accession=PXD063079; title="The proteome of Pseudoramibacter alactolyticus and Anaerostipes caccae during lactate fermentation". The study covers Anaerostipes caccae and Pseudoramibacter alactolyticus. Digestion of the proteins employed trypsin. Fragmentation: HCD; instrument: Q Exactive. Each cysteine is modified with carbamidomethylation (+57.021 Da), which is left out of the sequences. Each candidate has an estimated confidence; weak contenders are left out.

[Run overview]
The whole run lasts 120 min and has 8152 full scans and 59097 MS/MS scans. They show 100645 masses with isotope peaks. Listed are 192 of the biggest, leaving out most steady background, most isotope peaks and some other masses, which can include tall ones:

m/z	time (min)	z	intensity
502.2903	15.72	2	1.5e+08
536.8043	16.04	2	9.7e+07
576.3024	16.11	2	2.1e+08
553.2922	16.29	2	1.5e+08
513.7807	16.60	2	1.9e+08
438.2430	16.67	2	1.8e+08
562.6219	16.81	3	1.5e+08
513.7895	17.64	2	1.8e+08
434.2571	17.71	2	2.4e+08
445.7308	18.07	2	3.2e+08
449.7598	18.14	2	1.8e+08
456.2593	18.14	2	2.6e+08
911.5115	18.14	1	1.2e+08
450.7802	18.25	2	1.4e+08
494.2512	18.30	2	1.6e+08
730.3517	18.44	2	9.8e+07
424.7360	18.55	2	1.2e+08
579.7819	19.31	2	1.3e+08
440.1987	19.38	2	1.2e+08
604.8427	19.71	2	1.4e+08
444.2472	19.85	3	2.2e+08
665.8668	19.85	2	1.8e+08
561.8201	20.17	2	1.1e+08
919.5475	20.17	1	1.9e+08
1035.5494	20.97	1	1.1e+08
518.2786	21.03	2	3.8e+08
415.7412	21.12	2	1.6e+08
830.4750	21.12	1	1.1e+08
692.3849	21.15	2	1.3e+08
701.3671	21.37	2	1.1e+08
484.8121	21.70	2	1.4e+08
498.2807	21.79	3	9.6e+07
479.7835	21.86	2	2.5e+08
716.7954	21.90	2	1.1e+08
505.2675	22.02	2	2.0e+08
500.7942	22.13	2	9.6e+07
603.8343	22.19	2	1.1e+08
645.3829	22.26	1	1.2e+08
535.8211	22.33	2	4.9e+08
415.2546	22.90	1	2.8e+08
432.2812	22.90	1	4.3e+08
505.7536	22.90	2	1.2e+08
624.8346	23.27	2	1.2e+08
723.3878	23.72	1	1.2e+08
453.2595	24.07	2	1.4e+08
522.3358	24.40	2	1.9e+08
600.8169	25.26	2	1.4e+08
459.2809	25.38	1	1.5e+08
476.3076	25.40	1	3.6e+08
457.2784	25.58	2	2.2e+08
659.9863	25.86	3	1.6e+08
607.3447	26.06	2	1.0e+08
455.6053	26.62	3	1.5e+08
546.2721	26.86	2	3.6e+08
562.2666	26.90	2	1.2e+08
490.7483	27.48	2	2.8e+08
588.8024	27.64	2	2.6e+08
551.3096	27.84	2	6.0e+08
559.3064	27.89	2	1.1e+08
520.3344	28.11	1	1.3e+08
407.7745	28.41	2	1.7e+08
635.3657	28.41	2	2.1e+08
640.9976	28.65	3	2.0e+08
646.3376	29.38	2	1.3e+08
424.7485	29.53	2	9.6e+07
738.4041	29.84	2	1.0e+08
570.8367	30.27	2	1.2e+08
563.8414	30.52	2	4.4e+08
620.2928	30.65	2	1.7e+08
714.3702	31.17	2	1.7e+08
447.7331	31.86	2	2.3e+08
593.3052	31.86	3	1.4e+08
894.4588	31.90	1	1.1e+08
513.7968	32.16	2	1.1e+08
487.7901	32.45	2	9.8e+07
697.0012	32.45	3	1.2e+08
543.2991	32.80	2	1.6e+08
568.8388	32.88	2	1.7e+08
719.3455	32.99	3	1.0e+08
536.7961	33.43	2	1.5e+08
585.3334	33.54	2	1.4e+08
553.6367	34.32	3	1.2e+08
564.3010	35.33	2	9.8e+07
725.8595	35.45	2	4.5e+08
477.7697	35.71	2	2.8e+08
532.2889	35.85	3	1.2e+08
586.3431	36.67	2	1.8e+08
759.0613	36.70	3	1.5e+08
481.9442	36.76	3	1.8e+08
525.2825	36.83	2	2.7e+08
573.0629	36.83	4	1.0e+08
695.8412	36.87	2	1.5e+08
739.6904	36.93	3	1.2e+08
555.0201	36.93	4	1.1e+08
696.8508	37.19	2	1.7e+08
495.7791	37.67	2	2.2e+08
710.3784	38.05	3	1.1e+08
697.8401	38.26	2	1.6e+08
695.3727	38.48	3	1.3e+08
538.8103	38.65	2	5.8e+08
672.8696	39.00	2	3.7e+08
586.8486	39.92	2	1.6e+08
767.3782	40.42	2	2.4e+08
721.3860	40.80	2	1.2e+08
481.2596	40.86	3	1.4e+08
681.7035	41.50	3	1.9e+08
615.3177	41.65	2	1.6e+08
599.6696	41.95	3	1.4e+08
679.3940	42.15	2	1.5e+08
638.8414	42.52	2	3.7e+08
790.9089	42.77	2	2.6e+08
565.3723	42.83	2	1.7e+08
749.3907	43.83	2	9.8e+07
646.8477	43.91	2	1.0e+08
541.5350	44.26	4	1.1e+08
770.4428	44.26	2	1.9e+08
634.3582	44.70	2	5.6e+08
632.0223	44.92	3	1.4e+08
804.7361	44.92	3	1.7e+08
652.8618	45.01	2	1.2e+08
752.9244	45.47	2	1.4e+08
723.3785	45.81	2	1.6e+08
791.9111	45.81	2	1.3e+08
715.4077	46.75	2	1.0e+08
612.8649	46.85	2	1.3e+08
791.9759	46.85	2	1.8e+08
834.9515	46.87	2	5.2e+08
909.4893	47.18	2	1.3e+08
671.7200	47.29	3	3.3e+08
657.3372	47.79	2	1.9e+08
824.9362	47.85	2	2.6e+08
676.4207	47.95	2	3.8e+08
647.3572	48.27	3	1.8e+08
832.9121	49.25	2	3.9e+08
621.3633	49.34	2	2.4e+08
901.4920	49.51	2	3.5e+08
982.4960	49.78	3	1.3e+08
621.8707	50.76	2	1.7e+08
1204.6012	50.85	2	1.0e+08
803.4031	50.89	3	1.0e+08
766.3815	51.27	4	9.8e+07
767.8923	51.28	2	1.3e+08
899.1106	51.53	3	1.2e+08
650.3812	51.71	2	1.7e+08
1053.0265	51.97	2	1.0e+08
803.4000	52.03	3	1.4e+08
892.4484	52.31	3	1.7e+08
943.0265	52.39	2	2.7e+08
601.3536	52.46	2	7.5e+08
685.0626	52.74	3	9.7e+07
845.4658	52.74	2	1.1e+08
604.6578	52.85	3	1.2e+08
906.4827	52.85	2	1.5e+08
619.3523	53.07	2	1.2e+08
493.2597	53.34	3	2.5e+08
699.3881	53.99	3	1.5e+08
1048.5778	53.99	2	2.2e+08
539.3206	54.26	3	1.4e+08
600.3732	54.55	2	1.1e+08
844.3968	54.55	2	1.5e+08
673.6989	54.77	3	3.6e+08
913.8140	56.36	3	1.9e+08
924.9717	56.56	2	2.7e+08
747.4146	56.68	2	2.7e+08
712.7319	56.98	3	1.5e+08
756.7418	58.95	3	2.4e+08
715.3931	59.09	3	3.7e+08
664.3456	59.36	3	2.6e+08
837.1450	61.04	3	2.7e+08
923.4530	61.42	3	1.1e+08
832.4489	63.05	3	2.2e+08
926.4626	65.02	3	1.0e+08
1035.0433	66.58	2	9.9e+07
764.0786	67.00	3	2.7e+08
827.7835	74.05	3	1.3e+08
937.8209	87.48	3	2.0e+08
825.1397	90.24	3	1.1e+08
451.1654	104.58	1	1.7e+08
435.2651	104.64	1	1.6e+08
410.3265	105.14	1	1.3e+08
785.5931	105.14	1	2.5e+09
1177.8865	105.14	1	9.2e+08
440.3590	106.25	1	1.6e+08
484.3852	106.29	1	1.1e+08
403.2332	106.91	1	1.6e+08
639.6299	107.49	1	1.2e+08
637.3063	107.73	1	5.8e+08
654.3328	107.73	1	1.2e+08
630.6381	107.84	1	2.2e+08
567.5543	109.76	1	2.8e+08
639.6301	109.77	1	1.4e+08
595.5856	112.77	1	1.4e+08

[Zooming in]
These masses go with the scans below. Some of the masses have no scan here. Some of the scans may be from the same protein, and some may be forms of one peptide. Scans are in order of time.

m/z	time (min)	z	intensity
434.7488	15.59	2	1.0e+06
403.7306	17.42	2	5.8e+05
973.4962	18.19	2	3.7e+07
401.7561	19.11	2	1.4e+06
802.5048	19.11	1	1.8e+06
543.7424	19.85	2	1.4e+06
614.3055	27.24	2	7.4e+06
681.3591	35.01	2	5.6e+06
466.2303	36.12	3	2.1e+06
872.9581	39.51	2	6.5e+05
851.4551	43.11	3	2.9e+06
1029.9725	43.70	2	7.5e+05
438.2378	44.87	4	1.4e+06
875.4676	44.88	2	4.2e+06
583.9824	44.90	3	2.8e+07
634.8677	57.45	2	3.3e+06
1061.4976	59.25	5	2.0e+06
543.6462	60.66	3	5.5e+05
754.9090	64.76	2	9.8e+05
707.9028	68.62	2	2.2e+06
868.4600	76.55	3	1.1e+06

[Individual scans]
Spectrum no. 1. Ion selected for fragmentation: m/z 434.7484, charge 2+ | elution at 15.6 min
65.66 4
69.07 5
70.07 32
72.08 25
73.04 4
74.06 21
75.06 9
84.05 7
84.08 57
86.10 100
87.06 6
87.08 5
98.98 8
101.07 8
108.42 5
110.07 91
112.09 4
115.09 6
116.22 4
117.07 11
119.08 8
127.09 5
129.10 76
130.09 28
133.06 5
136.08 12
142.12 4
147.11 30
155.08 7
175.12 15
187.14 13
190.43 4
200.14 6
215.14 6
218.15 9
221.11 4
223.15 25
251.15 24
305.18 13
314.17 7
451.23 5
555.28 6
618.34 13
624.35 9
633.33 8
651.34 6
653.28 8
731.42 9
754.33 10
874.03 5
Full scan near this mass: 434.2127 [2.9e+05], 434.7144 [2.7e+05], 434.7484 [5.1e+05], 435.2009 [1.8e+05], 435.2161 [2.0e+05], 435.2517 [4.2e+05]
Fragment ions: [(147.11, "y1 +K"), (218.15, "y2 +A"), (305.18, "y3 +S"), (618.34, "y6 +EAI"), (731.42, "y7 +L"), (251.15, "b2 +HL"), (451.23, "b4 +EA"), (651.34, "b6 +IS"), (129.10, "y1-H2O"), (130.09, "y1-NH3"), (200.14, "y2-H2O"), (633.33, "b6-H2O"), (223.15, "a2"), (314.17, "internal LEA"), (84.05, "imm(E-H2O)"), (84.08, "imm(K-NH3)"), (86.10, "imm(L/I)"), (110.07, "imm(H)")]
Assignment: HLEAISAK (confidence 99%)

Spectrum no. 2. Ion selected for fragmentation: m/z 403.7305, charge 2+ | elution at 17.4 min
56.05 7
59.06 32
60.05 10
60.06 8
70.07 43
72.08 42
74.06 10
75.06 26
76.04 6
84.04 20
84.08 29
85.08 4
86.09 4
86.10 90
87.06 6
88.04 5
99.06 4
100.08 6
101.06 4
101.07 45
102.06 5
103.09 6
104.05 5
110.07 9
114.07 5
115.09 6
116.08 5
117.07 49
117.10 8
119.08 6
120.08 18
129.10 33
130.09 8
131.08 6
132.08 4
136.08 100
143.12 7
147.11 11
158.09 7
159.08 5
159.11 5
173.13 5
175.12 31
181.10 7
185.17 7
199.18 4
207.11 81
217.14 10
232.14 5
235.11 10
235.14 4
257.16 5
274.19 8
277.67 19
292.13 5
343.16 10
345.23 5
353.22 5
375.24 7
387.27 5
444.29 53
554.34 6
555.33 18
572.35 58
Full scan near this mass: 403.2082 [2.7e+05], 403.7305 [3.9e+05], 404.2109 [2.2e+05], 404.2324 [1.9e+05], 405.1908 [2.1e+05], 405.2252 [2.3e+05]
Fragment ions: [(175.12, "y1 +R"), (274.19, "y2 +V"), (387.27, "y3 +I"), (444.29, "y4 +G"), (572.35, "y5 +Q"), (235.11, "b2 +AY"), (158.09, "y1-NH3"), (257.16, "y2-NH3"), (555.33, "y5-NH3"), (207.11, "a2"), (292.13, "internal YQ"), (72.08, "imm(V)"), (84.04, "imm(Q-NH3)"), (86.10, "imm(L/I)"), (101.07, "imm(Q)"), (136.08, "imm(Y)")]
Assignment: AYQGIVR (confidence 99%)

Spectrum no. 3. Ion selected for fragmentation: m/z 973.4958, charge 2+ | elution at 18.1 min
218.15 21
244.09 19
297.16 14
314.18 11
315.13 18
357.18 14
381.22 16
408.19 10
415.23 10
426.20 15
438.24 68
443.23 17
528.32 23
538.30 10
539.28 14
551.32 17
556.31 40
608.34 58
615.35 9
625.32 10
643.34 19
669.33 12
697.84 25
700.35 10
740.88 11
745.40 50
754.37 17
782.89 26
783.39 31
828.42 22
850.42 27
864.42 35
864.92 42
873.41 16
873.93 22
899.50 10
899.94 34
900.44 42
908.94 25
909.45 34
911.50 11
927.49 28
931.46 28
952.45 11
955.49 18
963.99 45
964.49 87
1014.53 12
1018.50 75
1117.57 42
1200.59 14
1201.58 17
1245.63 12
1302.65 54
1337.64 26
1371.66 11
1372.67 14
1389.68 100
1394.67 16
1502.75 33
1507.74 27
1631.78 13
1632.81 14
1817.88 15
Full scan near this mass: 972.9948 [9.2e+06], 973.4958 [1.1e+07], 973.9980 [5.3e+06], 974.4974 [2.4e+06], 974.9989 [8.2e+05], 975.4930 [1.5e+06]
Fragment ions: none
Assignment: not identified

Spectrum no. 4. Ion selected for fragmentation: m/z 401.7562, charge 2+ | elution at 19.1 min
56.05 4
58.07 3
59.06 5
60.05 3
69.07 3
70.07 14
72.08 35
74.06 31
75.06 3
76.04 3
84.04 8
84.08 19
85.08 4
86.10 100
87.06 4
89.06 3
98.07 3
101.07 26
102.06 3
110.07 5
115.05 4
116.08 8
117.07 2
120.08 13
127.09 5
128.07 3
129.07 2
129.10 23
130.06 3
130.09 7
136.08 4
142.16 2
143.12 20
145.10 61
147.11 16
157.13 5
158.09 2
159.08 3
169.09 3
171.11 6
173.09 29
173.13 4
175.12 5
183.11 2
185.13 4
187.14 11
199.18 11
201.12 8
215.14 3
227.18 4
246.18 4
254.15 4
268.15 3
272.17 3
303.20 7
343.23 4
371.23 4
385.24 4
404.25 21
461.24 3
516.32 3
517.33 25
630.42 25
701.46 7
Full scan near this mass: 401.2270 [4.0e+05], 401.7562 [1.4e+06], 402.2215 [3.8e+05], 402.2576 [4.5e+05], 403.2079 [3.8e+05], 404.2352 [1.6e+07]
Fragment ions: [(147.11, "y1 +K"), (246.18, "y2 +V"), (303.20, "y3 +G"), (404.25, "y4 +T"), (517.33, "y5 +I"), (630.42, "y6 +I"), (701.46, "y7 +A"), (173.09, "b2 +TA"), (129.10, "y1-H2O"), (130.09, "y1-NH3"), (74.06, "a1"), (145.10, "a2"), (157.13, "internal AI-CO"), (159.08, "internal TG"), (185.13, "internal AI"), (187.14, "internal IT-CO"), (199.18, "internal II-CO"), (215.14, "internal IT"), (227.18, "internal II"), (371.23, "internal ITGV"), (385.24, "internal IITG"), (72.08, "imm(V)"), (84.08, "imm(K-NH3)"), (86.10, "imm(L/I)")]
Assignment: TAIITGVK (confidence 99%)

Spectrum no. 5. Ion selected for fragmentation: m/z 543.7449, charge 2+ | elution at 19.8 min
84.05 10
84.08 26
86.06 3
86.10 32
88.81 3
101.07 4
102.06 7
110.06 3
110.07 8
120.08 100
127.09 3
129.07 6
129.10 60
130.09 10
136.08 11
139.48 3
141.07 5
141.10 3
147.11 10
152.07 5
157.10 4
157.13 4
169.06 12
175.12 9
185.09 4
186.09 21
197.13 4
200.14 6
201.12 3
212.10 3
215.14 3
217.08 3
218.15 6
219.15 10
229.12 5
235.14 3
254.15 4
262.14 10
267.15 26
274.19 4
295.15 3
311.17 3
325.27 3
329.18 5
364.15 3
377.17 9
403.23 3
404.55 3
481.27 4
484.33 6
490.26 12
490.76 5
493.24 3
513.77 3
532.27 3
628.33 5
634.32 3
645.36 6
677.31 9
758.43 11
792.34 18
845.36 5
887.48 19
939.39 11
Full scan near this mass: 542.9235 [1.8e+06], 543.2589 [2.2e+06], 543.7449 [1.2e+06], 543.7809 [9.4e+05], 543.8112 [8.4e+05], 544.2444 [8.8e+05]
Fragment ions: [(147.11, "y1 +K"), (262.14, "y2 +D"), (377.17, "y3 +D"), (677.31, "y6 +NSV"), (792.34, "y7 +D"), (295.15, "b2 +FF"), (129.10, "y1-H2O"), (130.09, "y1-NH3"), (267.15, "a2"), (84.08, "imm(K-NH3)"), (120.08, "imm(F)")]
Assignment: FFDNSVDDK (confidence 90%)

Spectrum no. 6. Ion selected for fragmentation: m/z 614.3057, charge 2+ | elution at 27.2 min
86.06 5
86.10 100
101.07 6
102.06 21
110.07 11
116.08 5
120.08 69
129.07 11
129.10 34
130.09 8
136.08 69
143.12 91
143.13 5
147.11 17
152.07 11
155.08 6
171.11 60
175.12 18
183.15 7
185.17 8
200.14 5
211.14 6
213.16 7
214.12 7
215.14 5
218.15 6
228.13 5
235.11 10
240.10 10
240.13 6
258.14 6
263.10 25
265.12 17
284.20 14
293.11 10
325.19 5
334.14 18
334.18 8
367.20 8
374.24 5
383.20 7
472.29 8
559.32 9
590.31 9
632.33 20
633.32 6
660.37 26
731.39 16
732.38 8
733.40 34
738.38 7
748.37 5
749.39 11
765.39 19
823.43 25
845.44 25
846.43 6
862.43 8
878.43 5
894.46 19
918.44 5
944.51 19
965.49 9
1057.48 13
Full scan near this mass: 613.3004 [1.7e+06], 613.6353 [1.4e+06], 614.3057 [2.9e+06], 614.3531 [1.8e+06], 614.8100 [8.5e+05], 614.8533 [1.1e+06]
Fragment ions: [(175.12, "y1 +R"), (472.29, "y4 +PLS"), (559.32, "y5 +S"), (660.37, "y6 +T"), (823.43, "y7 +Y"), (894.46, "y8 +A"), (965.49, "y9 +A"), (263.10, "b2 +FD"), (334.14, "b3 +A"), (235.11, "a2"), (86.10, "imm(L/I)"), (120.08, "imm(F)"), (136.08, "imm(Y)")]
Assignment: FDAAYTSPLSR (confidence 99%)
Likely co-fragmented peptide: VAIVNVGVEEAK, 2+, precursor 614.35. Ions: y1 147.11, b2 171.11, y2 218.15, b3 284.20, y7 731.39, y8 845.44, y9 944.51

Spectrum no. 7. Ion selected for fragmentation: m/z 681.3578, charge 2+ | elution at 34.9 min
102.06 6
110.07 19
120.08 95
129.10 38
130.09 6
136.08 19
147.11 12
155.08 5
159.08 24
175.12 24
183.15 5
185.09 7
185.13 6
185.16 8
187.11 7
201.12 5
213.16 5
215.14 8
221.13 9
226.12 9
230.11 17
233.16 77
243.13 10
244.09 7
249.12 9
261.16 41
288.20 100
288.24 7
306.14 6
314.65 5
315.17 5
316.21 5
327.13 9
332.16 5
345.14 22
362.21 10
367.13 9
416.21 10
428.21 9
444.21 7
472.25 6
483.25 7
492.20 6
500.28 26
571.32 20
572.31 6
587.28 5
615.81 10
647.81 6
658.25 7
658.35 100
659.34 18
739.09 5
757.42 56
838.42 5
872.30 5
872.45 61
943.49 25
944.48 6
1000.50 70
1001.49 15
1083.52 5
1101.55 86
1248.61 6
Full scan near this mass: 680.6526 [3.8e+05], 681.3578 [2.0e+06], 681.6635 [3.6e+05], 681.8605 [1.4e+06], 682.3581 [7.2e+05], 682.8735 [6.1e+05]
Fragment ions: [(175.12, "y1 +R"), (288.20, "y2 +L"), (500.28, "y4 +PD"), (571.32, "y5 +A"), (658.35, "y6 +S"), (757.42, "y7 +V"), (872.45, "y8 +D"), (943.49, "y9 +A"), (472.25, "y9²⁺"), (1000.50, "y10 +G"), (1101.55, "y11 +T"), (1248.61, "y12 +F"), (261.16, "b2 +LF"), (362.21, "b3 +T"), (483.25, "y4-NH3"), (428.21, "y8-NH3²⁺"), (615.81, "y12-H2O²⁺"), (587.28, "b6-H2O"), (233.16, "a2"), (159.08, "internal TG"), (187.11, "internal VS"), (221.13, "internal FT-CO"), (230.11, "internal TGA"), (244.09, "internal GAD"), (249.12, "internal FT"), (306.14, "internal FTG"), (345.14, "internal TGAD"), (120.08, "imm(F)")]
Assignment: LFTGADVSAPDLR (confidence 99%)

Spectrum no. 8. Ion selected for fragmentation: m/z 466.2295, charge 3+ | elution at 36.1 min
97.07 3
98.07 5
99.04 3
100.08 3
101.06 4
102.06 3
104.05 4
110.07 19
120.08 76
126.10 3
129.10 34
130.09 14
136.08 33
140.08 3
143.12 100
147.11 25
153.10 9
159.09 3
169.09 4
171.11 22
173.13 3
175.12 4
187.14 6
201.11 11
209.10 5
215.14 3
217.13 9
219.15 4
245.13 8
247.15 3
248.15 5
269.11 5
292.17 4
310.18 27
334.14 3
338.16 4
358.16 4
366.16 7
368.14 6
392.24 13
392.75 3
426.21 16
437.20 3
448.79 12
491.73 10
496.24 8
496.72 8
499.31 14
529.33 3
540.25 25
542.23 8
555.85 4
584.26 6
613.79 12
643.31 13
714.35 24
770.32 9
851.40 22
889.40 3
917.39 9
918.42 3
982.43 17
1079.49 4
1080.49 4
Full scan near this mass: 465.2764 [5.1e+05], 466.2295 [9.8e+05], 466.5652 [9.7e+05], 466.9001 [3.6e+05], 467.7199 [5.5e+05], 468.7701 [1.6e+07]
Fragment ions: [(147.11, "y1 +K"), (310.18, "y2 +Y"), (496.24, "y4 +GE"), (643.31, "y5 +F"), (714.35, "y6 +A"), (851.40, "y7 +H"), (426.21, "y7²⁺"), (982.43, "y8 +M"), (491.73, "y8²⁺"), (1079.49, "y9 +P"), (540.25, "y9²⁺"), (613.79, "y10²⁺ +F"), (171.11, "b2 +AV"), (129.10, "y1-H2O"), (130.09, "y1-NH3"), (292.17, "y2-H2O"), (153.10, "b2-H2O"), (143.12, "a2"), (209.10, "internal HA"), (217.13, "internal FP-CO"), (245.13, "internal FP"), (269.11, "internal MH"), (334.14, "internal FGE"), (366.16, "internal PMH"), (437.20, "internal PMHA"), (584.26, "internal PMHAF"), (102.06, "imm(E)"), (104.05, "imm(M)"), (110.07, "imm(H)"), (120.08, "imm(F)"), (136.08, "imm(Y)")]
Assignment: AVFPMHAFGEYK (confidence 99%)

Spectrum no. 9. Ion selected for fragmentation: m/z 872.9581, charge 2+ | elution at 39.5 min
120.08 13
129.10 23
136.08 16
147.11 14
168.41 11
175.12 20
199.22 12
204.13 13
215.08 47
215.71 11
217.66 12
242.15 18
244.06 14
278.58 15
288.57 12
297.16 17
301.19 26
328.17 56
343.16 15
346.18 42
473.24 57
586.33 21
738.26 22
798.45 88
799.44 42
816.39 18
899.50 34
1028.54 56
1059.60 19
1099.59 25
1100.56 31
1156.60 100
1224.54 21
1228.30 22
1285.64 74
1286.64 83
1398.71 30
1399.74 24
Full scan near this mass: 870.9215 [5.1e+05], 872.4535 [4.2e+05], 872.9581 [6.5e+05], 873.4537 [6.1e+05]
Fragment ions: [(175.12, "y1 +R"), (798.45, "y7"), (899.50, "y8 +T"), (1028.54, "y9 +E"), (1099.59, "y10 +A"), (1156.60, "y11 +G"), (1285.64, "y12 +E"), (1398.71, "y13 +I"), (346.18, "b3 +MTL"), (215.08, "b2-H2O"), (328.17, "b3-H2O"), (297.16, "internal PAQ"), (1286.64, "y12 isotope")]
Assignment: MTLIEGAETPAQVVER isolated at M+1 (confidence 99%)

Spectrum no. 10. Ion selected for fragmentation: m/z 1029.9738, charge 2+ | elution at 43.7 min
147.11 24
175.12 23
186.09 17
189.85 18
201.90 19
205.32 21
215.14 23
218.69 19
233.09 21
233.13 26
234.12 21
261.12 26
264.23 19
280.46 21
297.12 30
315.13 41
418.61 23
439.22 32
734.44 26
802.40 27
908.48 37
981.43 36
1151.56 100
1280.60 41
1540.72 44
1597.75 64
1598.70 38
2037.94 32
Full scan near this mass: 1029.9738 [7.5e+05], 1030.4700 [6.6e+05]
Fragment ions: [(147.11, "y1 +K"), (439.22, "y3 +YE"), (908.48, "y7"), (1151.56, "y10 +GAD"), (1280.60, "y11 +E"), (1540.72, "y13 +PY"), (1597.75, "y14 +G"), (315.13, "b3 +EAN"), (297.12, "b3-H2O"), (186.09, "internal AN"), (233.13, "internal PY-CO"), (261.12, "internal PY")]
Assignment: EANFGPYEGADLNELYEK (confidence 90%)

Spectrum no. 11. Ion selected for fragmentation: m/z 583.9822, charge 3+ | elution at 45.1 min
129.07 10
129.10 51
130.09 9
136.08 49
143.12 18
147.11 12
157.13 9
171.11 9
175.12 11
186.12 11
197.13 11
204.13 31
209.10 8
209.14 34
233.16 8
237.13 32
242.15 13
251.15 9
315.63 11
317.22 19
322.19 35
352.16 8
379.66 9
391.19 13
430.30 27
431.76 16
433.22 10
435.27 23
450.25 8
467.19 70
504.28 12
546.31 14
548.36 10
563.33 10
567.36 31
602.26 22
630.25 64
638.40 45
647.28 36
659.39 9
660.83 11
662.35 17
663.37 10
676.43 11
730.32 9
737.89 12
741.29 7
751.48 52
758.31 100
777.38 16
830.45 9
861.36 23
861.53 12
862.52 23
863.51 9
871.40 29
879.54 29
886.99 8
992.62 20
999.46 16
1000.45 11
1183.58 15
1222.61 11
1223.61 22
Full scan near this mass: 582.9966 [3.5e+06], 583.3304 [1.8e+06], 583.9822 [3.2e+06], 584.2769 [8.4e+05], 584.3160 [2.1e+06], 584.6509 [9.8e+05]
Fragment ions: [(147.11, "y1 +K"), (204.13, "y2 +G"), (317.22, "y3 +L"), (430.30, "y4 +L"), (567.36, "y5 +H"), (638.40, "y6 +A"), (751.48, "y7 +I"), (879.54, "y8 +Q"), (992.62, "y9 +L"), (237.13, "b2 +HV"), (352.16, "b3 +D"), (467.19, "b4 +D"), (630.25, "b5 +Y"), (315.63, "b5²⁺"), (758.31, "b6 +Q"), (379.66, "b6²⁺"), (871.40, "b7 +L"), (999.46, "b8 +Q"), (1183.58, "b10 +IA"), (660.83, "b11²⁺ +H"), (129.10, "y1-H2O"), (130.09, "y1-NH3"), (186.12, "y2-H2O"), (862.52, "y8-NH3"), (431.76, "y8-NH3²⁺"), (741.29, "b6-NH3"), (209.14, "a2"), (602.26, "a5"), (730.32, "a6"), (143.12, "internal LG-CO"), (171.11, "internal LG"), (209.10, "internal AH"), (242.15, "internal QL"), (251.15, "internal HL"), (322.19, "internal IAH"), (435.27, "internal IAHL"), (450.25, "internal QIAH"), (136.08, "imm(Y)")]
Assignment: HVDDYQLQIAHLLGK (confidence 99%)

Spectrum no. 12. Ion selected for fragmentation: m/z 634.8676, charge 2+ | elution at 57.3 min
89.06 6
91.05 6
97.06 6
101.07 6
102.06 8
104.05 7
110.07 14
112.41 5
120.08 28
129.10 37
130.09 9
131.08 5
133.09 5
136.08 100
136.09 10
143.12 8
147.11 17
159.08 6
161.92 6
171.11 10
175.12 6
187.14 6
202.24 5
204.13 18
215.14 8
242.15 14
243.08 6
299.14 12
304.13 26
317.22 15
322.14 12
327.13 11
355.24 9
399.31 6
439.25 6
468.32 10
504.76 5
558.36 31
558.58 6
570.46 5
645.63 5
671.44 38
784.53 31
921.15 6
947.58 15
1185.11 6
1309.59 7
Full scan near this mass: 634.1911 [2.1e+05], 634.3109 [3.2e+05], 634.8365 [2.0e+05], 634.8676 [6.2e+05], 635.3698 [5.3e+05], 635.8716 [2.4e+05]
Fragment ions: [(147.11, "y1 +K"), (204.13, "y2 +G"), (317.22, "y3 +L"), (558.36, "y6 +GAL"), (671.44, "y7 +I"), (784.53, "y8 +L"), (159.08, "b2 +AS"), (322.14, "b3 +Y"), (129.10, "y1-H2O"), (130.09, "y1-NH3"), (304.13, "b3-H2O"), (131.08, "a2"), (143.12, "internal IG-CO"), (171.11, "internal IG"), (242.15, "internal IGA"), (299.14, "internal YY-CO"), (327.13, "internal YY"), (355.24, "internal LIGA"), (136.08, "imm(Y)")]
Assignment: ASYYLIGALLGK (confidence 99%)

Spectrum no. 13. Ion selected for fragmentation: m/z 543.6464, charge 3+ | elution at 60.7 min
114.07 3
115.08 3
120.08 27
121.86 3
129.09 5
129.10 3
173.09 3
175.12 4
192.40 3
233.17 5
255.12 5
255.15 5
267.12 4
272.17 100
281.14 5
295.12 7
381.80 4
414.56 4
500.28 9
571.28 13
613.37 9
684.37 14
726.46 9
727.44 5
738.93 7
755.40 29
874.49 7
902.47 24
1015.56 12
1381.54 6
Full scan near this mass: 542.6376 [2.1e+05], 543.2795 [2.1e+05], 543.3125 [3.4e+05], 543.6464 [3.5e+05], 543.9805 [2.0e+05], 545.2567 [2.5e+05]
Fragment ions: [(175.12, "y1 +R"), (272.17, "y2 +P"), (500.28, "y4 +LD"), (613.37, "y5 +L"), (571.28, "b5"), (684.37, "b6 +L"), (755.40, "b7 +A"), (902.47, "b8 +F"), (1015.56, "b9 +L"), (255.15, "y2-NH3"), (874.49, "a8"), (120.08, "imm(F)")]
Assignment: GREIDLAFLLLDPR isolated at M+1 (confidence 99%)

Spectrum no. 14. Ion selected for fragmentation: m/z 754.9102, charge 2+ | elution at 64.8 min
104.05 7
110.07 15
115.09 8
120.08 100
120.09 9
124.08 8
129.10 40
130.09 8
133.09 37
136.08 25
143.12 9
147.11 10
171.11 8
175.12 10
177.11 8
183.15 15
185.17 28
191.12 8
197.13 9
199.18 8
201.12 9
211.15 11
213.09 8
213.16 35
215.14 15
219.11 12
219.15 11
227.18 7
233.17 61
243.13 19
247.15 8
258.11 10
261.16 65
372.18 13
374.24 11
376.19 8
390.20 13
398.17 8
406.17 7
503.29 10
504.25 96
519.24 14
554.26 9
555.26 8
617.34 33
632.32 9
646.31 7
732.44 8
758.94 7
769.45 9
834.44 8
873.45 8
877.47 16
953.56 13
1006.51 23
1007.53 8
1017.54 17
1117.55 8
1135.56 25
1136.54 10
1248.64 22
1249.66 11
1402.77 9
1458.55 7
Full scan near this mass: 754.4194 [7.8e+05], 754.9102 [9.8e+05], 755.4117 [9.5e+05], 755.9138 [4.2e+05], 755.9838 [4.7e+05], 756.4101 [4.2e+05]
Fragment ions: [(147.11, "y1 +K"), (504.25, "y4 +PME"), (617.34, "y5 +L"), (877.47, "y7 +FI"), (1006.51, "y8 +E"), (1135.56, "y9 +E"), (1248.64, "y10 +L"), (261.16, "b2 +IF"), (374.24, "b3 +L"), (503.29, "b4 +E"), (632.32, "b5 +E"), (129.10, "y1-H2O"), (130.09, "y1-NH3"), (1117.55, "y9-H2O"), (233.17, "a2"), (183.15, "internal LP-CO"), (199.18, "internal IL-CO"), (211.15, "internal LP"), (215.14, "internal LE-CO"), (227.18, "internal IL"), (243.13, "internal LE"), (390.20, "internal FLE"), (519.24, "internal FLEE"), (104.05, "imm(M)"), (120.08, "imm(F)")]
Assignment: IFLEEFILPMEK (confidence 99%)

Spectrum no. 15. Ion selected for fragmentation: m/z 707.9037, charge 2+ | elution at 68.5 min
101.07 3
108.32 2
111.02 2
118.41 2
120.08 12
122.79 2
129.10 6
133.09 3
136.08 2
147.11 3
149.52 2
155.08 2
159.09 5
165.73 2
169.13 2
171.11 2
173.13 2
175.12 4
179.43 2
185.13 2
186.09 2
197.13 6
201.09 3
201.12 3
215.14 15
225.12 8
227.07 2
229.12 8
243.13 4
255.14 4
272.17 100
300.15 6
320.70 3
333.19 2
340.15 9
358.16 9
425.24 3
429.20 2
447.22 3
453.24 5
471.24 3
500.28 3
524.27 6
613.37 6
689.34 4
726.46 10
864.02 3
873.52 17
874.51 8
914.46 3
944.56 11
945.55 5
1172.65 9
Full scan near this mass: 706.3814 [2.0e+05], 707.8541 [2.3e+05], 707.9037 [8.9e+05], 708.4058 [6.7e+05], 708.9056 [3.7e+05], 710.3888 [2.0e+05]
Fragment ions: [(175.12, "y1 +R"), (272.17, "y2 +P"), (500.28, "y4 +LD"), (613.37, "y5 +L"), (726.46, "y6 +L"), (873.52, "y7 +F"), (944.56, "y8 +A"), (1172.65, "y10 +DL"), (243.13, "b2 +EI"), (358.16, "b3 +D"), (471.24, "b4 +L"), (689.34, "b6 +AF"), (255.14, "y2-NH3"), (225.12, "b2-H2O"), (340.15, "b3-H2O"), (453.24, "b4-H2O"), (524.27, "b5-H2O"), (215.14, "a2"), (185.13, "internal LA"), (201.12, "internal ID-CO"), (229.12, "internal ID"), (300.15, "internal DLA"), (447.22, "internal DLAF"), (120.08, "imm(F)")]
Assignment: EIDLAFLLLDPR (confidence 99%)

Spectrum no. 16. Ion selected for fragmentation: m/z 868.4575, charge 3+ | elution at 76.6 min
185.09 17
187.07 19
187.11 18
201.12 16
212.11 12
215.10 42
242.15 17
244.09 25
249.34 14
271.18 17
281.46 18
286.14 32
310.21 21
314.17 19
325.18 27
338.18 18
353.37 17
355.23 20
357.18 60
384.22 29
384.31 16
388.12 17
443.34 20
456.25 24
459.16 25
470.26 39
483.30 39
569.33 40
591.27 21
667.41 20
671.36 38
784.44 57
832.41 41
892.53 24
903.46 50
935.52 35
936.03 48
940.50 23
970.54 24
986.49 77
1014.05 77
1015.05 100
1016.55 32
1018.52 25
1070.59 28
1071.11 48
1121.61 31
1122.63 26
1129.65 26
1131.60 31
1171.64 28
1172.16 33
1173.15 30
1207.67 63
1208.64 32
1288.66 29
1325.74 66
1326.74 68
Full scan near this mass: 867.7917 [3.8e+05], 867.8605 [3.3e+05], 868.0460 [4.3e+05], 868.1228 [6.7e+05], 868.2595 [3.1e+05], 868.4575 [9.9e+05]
Fragment ions: [(338.18, "y2 +YR"), (671.36, "y5 +GYI"), (784.44, "y6 +I"), (986.49, "y8 +SD"), (384.22, "b5"), (483.30, "b6 +V"), (667.41, "b8 +IA")]
Assignment: AGAALVIAGLAADGYTTVSDIGYIYR isolated at M+2 (confidence 90%)

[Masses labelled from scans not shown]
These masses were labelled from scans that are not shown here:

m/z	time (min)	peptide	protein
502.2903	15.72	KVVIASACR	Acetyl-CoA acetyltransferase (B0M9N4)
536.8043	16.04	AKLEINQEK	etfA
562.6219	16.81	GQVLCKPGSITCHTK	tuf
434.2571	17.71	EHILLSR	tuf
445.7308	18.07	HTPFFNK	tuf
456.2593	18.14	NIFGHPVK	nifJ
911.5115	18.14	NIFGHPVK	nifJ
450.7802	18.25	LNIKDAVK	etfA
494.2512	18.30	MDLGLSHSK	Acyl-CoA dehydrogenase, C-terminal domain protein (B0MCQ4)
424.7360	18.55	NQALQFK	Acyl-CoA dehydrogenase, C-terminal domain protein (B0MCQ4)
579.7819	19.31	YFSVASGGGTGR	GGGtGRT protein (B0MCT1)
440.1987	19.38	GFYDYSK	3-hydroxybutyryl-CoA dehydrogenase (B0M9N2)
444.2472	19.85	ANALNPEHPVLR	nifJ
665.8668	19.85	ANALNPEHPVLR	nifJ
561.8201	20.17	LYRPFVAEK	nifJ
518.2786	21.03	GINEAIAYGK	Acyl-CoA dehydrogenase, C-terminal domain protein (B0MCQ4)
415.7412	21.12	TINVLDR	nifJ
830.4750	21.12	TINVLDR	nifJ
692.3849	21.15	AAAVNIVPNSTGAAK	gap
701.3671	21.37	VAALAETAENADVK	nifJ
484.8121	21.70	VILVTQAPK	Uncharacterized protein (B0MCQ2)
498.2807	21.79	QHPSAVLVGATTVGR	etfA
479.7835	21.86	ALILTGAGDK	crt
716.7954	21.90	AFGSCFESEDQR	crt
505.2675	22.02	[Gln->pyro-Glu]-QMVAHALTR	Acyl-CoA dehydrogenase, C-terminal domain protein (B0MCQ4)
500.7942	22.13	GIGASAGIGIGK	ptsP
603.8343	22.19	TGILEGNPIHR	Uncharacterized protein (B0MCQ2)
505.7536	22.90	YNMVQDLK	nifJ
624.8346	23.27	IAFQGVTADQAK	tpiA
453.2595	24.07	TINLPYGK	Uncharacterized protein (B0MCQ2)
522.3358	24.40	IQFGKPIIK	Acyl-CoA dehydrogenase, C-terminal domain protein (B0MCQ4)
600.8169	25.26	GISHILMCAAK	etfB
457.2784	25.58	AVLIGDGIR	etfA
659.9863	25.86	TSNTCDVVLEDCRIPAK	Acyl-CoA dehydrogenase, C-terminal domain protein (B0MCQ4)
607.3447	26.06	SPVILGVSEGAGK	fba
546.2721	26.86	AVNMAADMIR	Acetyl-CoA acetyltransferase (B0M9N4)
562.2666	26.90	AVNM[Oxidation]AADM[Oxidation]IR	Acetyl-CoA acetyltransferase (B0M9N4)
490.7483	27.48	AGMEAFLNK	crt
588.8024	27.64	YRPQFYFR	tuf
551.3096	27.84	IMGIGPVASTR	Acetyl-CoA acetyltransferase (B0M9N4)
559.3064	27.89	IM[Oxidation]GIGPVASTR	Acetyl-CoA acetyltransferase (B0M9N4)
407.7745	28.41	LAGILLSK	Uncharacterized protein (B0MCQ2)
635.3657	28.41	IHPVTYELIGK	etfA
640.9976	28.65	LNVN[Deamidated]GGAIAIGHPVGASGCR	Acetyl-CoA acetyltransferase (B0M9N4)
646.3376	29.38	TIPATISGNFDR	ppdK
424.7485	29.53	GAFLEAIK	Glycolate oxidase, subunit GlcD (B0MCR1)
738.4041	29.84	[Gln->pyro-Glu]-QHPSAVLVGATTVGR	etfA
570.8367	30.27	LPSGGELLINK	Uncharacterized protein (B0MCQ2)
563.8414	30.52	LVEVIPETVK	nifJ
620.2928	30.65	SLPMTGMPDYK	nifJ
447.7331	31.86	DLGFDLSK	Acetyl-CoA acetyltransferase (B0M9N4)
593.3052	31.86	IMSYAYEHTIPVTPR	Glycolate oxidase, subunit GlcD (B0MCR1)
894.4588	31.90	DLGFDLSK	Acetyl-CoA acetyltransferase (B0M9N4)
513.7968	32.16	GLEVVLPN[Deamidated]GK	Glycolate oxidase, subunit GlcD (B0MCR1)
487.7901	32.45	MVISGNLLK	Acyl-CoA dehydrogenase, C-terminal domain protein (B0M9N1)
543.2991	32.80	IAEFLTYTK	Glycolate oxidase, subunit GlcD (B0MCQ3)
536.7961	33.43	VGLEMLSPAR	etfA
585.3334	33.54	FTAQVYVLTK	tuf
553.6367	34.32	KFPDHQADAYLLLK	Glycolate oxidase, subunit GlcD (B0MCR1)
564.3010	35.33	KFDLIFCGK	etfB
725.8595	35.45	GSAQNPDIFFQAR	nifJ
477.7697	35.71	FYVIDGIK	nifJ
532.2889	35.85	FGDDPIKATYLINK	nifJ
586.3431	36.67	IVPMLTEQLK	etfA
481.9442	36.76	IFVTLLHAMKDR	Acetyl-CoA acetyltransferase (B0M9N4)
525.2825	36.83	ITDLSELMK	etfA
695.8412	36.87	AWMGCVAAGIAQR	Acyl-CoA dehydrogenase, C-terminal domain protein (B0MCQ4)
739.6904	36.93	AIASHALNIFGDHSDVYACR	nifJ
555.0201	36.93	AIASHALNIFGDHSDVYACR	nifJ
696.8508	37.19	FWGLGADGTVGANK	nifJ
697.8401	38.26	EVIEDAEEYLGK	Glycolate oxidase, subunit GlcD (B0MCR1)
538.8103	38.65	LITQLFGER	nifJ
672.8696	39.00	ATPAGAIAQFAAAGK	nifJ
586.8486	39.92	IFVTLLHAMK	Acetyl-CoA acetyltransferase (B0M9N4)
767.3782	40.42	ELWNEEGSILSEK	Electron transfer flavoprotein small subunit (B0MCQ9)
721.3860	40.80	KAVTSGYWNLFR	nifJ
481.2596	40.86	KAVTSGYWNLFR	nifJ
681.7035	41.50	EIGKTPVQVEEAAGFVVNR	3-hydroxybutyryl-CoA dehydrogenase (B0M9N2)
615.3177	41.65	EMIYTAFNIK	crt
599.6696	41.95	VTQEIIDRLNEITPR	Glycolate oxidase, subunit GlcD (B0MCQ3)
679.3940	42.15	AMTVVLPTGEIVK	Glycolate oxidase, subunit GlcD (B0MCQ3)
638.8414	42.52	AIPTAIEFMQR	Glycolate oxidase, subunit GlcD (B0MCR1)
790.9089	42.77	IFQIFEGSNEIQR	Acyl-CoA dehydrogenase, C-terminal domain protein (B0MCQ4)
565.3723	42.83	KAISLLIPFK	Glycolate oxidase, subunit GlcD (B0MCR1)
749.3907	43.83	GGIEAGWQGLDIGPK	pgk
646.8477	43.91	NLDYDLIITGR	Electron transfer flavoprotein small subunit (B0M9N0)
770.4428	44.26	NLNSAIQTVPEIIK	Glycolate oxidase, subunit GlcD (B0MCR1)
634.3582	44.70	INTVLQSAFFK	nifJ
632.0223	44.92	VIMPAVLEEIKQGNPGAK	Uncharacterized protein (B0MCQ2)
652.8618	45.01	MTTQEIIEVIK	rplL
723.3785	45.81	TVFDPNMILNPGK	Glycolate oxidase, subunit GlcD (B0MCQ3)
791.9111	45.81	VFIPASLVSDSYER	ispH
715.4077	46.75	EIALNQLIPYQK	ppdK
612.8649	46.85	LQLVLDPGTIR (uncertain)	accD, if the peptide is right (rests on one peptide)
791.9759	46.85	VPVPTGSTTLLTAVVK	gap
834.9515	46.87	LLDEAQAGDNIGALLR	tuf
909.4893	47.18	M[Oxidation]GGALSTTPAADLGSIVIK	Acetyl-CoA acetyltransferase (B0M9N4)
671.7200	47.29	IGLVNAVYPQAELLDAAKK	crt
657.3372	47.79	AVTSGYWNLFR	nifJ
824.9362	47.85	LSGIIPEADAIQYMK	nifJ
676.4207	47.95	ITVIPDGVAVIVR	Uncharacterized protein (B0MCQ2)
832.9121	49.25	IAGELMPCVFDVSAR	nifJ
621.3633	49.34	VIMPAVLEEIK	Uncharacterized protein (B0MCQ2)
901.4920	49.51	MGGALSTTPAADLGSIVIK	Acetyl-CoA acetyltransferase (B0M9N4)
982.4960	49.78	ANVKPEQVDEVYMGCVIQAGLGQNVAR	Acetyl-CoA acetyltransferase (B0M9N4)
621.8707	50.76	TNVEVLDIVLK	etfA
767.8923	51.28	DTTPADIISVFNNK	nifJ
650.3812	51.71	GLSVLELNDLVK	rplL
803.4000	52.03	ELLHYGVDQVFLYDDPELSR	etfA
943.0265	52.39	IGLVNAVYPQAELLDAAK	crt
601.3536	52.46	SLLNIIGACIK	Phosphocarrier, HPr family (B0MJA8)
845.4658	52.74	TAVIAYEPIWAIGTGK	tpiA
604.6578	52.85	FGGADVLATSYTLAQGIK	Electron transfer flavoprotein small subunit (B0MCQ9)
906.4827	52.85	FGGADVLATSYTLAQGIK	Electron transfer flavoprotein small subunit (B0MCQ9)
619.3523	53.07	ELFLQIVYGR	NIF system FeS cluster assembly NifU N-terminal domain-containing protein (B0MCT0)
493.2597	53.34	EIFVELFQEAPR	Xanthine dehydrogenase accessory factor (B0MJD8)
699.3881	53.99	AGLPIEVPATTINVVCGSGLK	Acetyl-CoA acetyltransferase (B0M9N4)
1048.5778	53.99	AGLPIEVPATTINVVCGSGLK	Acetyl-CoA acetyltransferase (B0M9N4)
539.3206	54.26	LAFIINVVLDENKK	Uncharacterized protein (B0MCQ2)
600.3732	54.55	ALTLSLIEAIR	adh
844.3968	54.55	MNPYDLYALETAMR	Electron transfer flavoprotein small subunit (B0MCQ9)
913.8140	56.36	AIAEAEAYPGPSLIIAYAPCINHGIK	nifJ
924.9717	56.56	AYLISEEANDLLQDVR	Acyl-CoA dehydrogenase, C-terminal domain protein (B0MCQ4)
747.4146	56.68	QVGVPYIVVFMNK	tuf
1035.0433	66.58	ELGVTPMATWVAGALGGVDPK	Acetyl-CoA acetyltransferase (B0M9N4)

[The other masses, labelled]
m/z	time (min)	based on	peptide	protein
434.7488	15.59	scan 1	HLEAISAK	murA
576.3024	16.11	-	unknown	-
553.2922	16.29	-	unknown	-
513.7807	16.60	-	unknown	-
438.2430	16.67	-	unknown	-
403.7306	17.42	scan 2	AYQGIVR	Metal-dependent hydrolase (B0MA80)
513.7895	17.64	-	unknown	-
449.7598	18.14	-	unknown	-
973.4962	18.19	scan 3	unknown	-
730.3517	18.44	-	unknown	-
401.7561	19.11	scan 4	TAIITGVK	murA
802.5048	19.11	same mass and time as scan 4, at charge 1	TAIITGVK	murA
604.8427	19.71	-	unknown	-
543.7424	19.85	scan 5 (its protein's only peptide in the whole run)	FFDNSVDDK	rnfE (rests on one peptide)
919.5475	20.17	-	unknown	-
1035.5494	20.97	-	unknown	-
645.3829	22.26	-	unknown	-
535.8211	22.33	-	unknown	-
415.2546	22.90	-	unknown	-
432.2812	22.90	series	probably a PEG-type polymer or detergent, one of a series with steps of C2H4O	-
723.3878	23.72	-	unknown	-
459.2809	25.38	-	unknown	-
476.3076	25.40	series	probably a PEG-type polymer or detergent, one of a series with steps of C2H4O	-
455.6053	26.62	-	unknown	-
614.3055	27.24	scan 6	FDAAYTSPLSR	Phosphoglycerate mutase family protein (B0MBZ1)
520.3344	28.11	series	probably a PEG-type polymer or detergent, one of a series with steps of C2H4O	-
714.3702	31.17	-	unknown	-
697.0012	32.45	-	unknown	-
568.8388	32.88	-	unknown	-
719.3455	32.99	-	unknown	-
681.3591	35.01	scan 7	LFTGADVSAPDLR	murA
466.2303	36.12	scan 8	AVFPMHAFGEYK	Metal-dependent hydrolase (B0MA80)
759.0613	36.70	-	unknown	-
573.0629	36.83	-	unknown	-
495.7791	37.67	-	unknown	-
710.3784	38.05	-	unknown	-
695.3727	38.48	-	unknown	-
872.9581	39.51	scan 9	MTLIEGAETPAQVVER isolated at M+1	Phosphoglycerate mutase family protein (B0MBZ1)
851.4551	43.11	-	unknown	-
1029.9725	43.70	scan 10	EANFGPYEGADLNELYEK	Phosphoglycerate mutase family protein (B0MBZ1)
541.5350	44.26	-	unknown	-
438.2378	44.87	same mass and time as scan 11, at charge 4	HVDDYQLQIAHLLGK	pfkA
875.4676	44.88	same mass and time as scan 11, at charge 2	HVDDYQLQIAHLLGK	pfkA
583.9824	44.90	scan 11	HVDDYQLQIAHLLGK	pfkA
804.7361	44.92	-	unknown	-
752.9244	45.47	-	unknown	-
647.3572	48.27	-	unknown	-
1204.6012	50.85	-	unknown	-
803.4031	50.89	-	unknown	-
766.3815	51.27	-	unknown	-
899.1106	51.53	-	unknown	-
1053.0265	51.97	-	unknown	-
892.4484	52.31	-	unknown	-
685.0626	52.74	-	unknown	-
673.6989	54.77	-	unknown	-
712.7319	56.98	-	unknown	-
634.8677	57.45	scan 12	ASYYLIGALLGK	murA
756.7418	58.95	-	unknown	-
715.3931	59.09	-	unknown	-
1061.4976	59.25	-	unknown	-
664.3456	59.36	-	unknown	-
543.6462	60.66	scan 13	GREIDLAFLLLDPR isolated at M+1	Metal-dependent hydrolase (B0MA80)
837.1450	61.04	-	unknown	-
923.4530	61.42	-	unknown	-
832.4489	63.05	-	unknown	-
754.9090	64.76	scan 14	IFLEEFILPMEK	Phosphoglycerate mutase family protein (B0MBZ1)
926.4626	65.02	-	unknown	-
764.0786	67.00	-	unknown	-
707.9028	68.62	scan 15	EIDLAFLLLDPR	Metal-dependent hydrolase (B0MA80)
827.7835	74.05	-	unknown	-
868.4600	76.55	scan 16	AGAALVIAGLAADGYTTVSDIGYIYR isolated at M+2	murA
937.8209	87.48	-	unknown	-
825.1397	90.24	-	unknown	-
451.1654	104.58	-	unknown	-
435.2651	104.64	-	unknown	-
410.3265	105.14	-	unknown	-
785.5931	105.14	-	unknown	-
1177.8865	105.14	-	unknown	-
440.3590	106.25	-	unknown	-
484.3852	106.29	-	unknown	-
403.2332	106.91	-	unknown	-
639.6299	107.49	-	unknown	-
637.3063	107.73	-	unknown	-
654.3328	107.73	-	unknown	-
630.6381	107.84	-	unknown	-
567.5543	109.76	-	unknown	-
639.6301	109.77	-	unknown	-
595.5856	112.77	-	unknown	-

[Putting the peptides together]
- Scans 1, 4, 7, 12 and 16: 5 peptides of UDP-N-acetylglucosamine 1-carboxyvinyltransferase (murA, B0MHW6, Anaerostipes caccae). These scans cover residues 96-107, 261-268 and 353-399 of its 432 residues.
- Scans 2, 8, 13 and 15: 4 peptides of Metal-dependent hydrolase (ANACAC_00454, B0MA80, Anaerostipes caccae). These scans cover residues 152-165, 185-196 and 209-215 of its 226 residues.
- Scans 6, 9, 10 and 14: 4 peptides of Phosphoglycerate mutase family protein (ANACAC_00934, B0MBZ1, Anaerostipes caccae). These scans cover residues 43-53, 77-94, 108-123 and 126-137 of its 197 residues.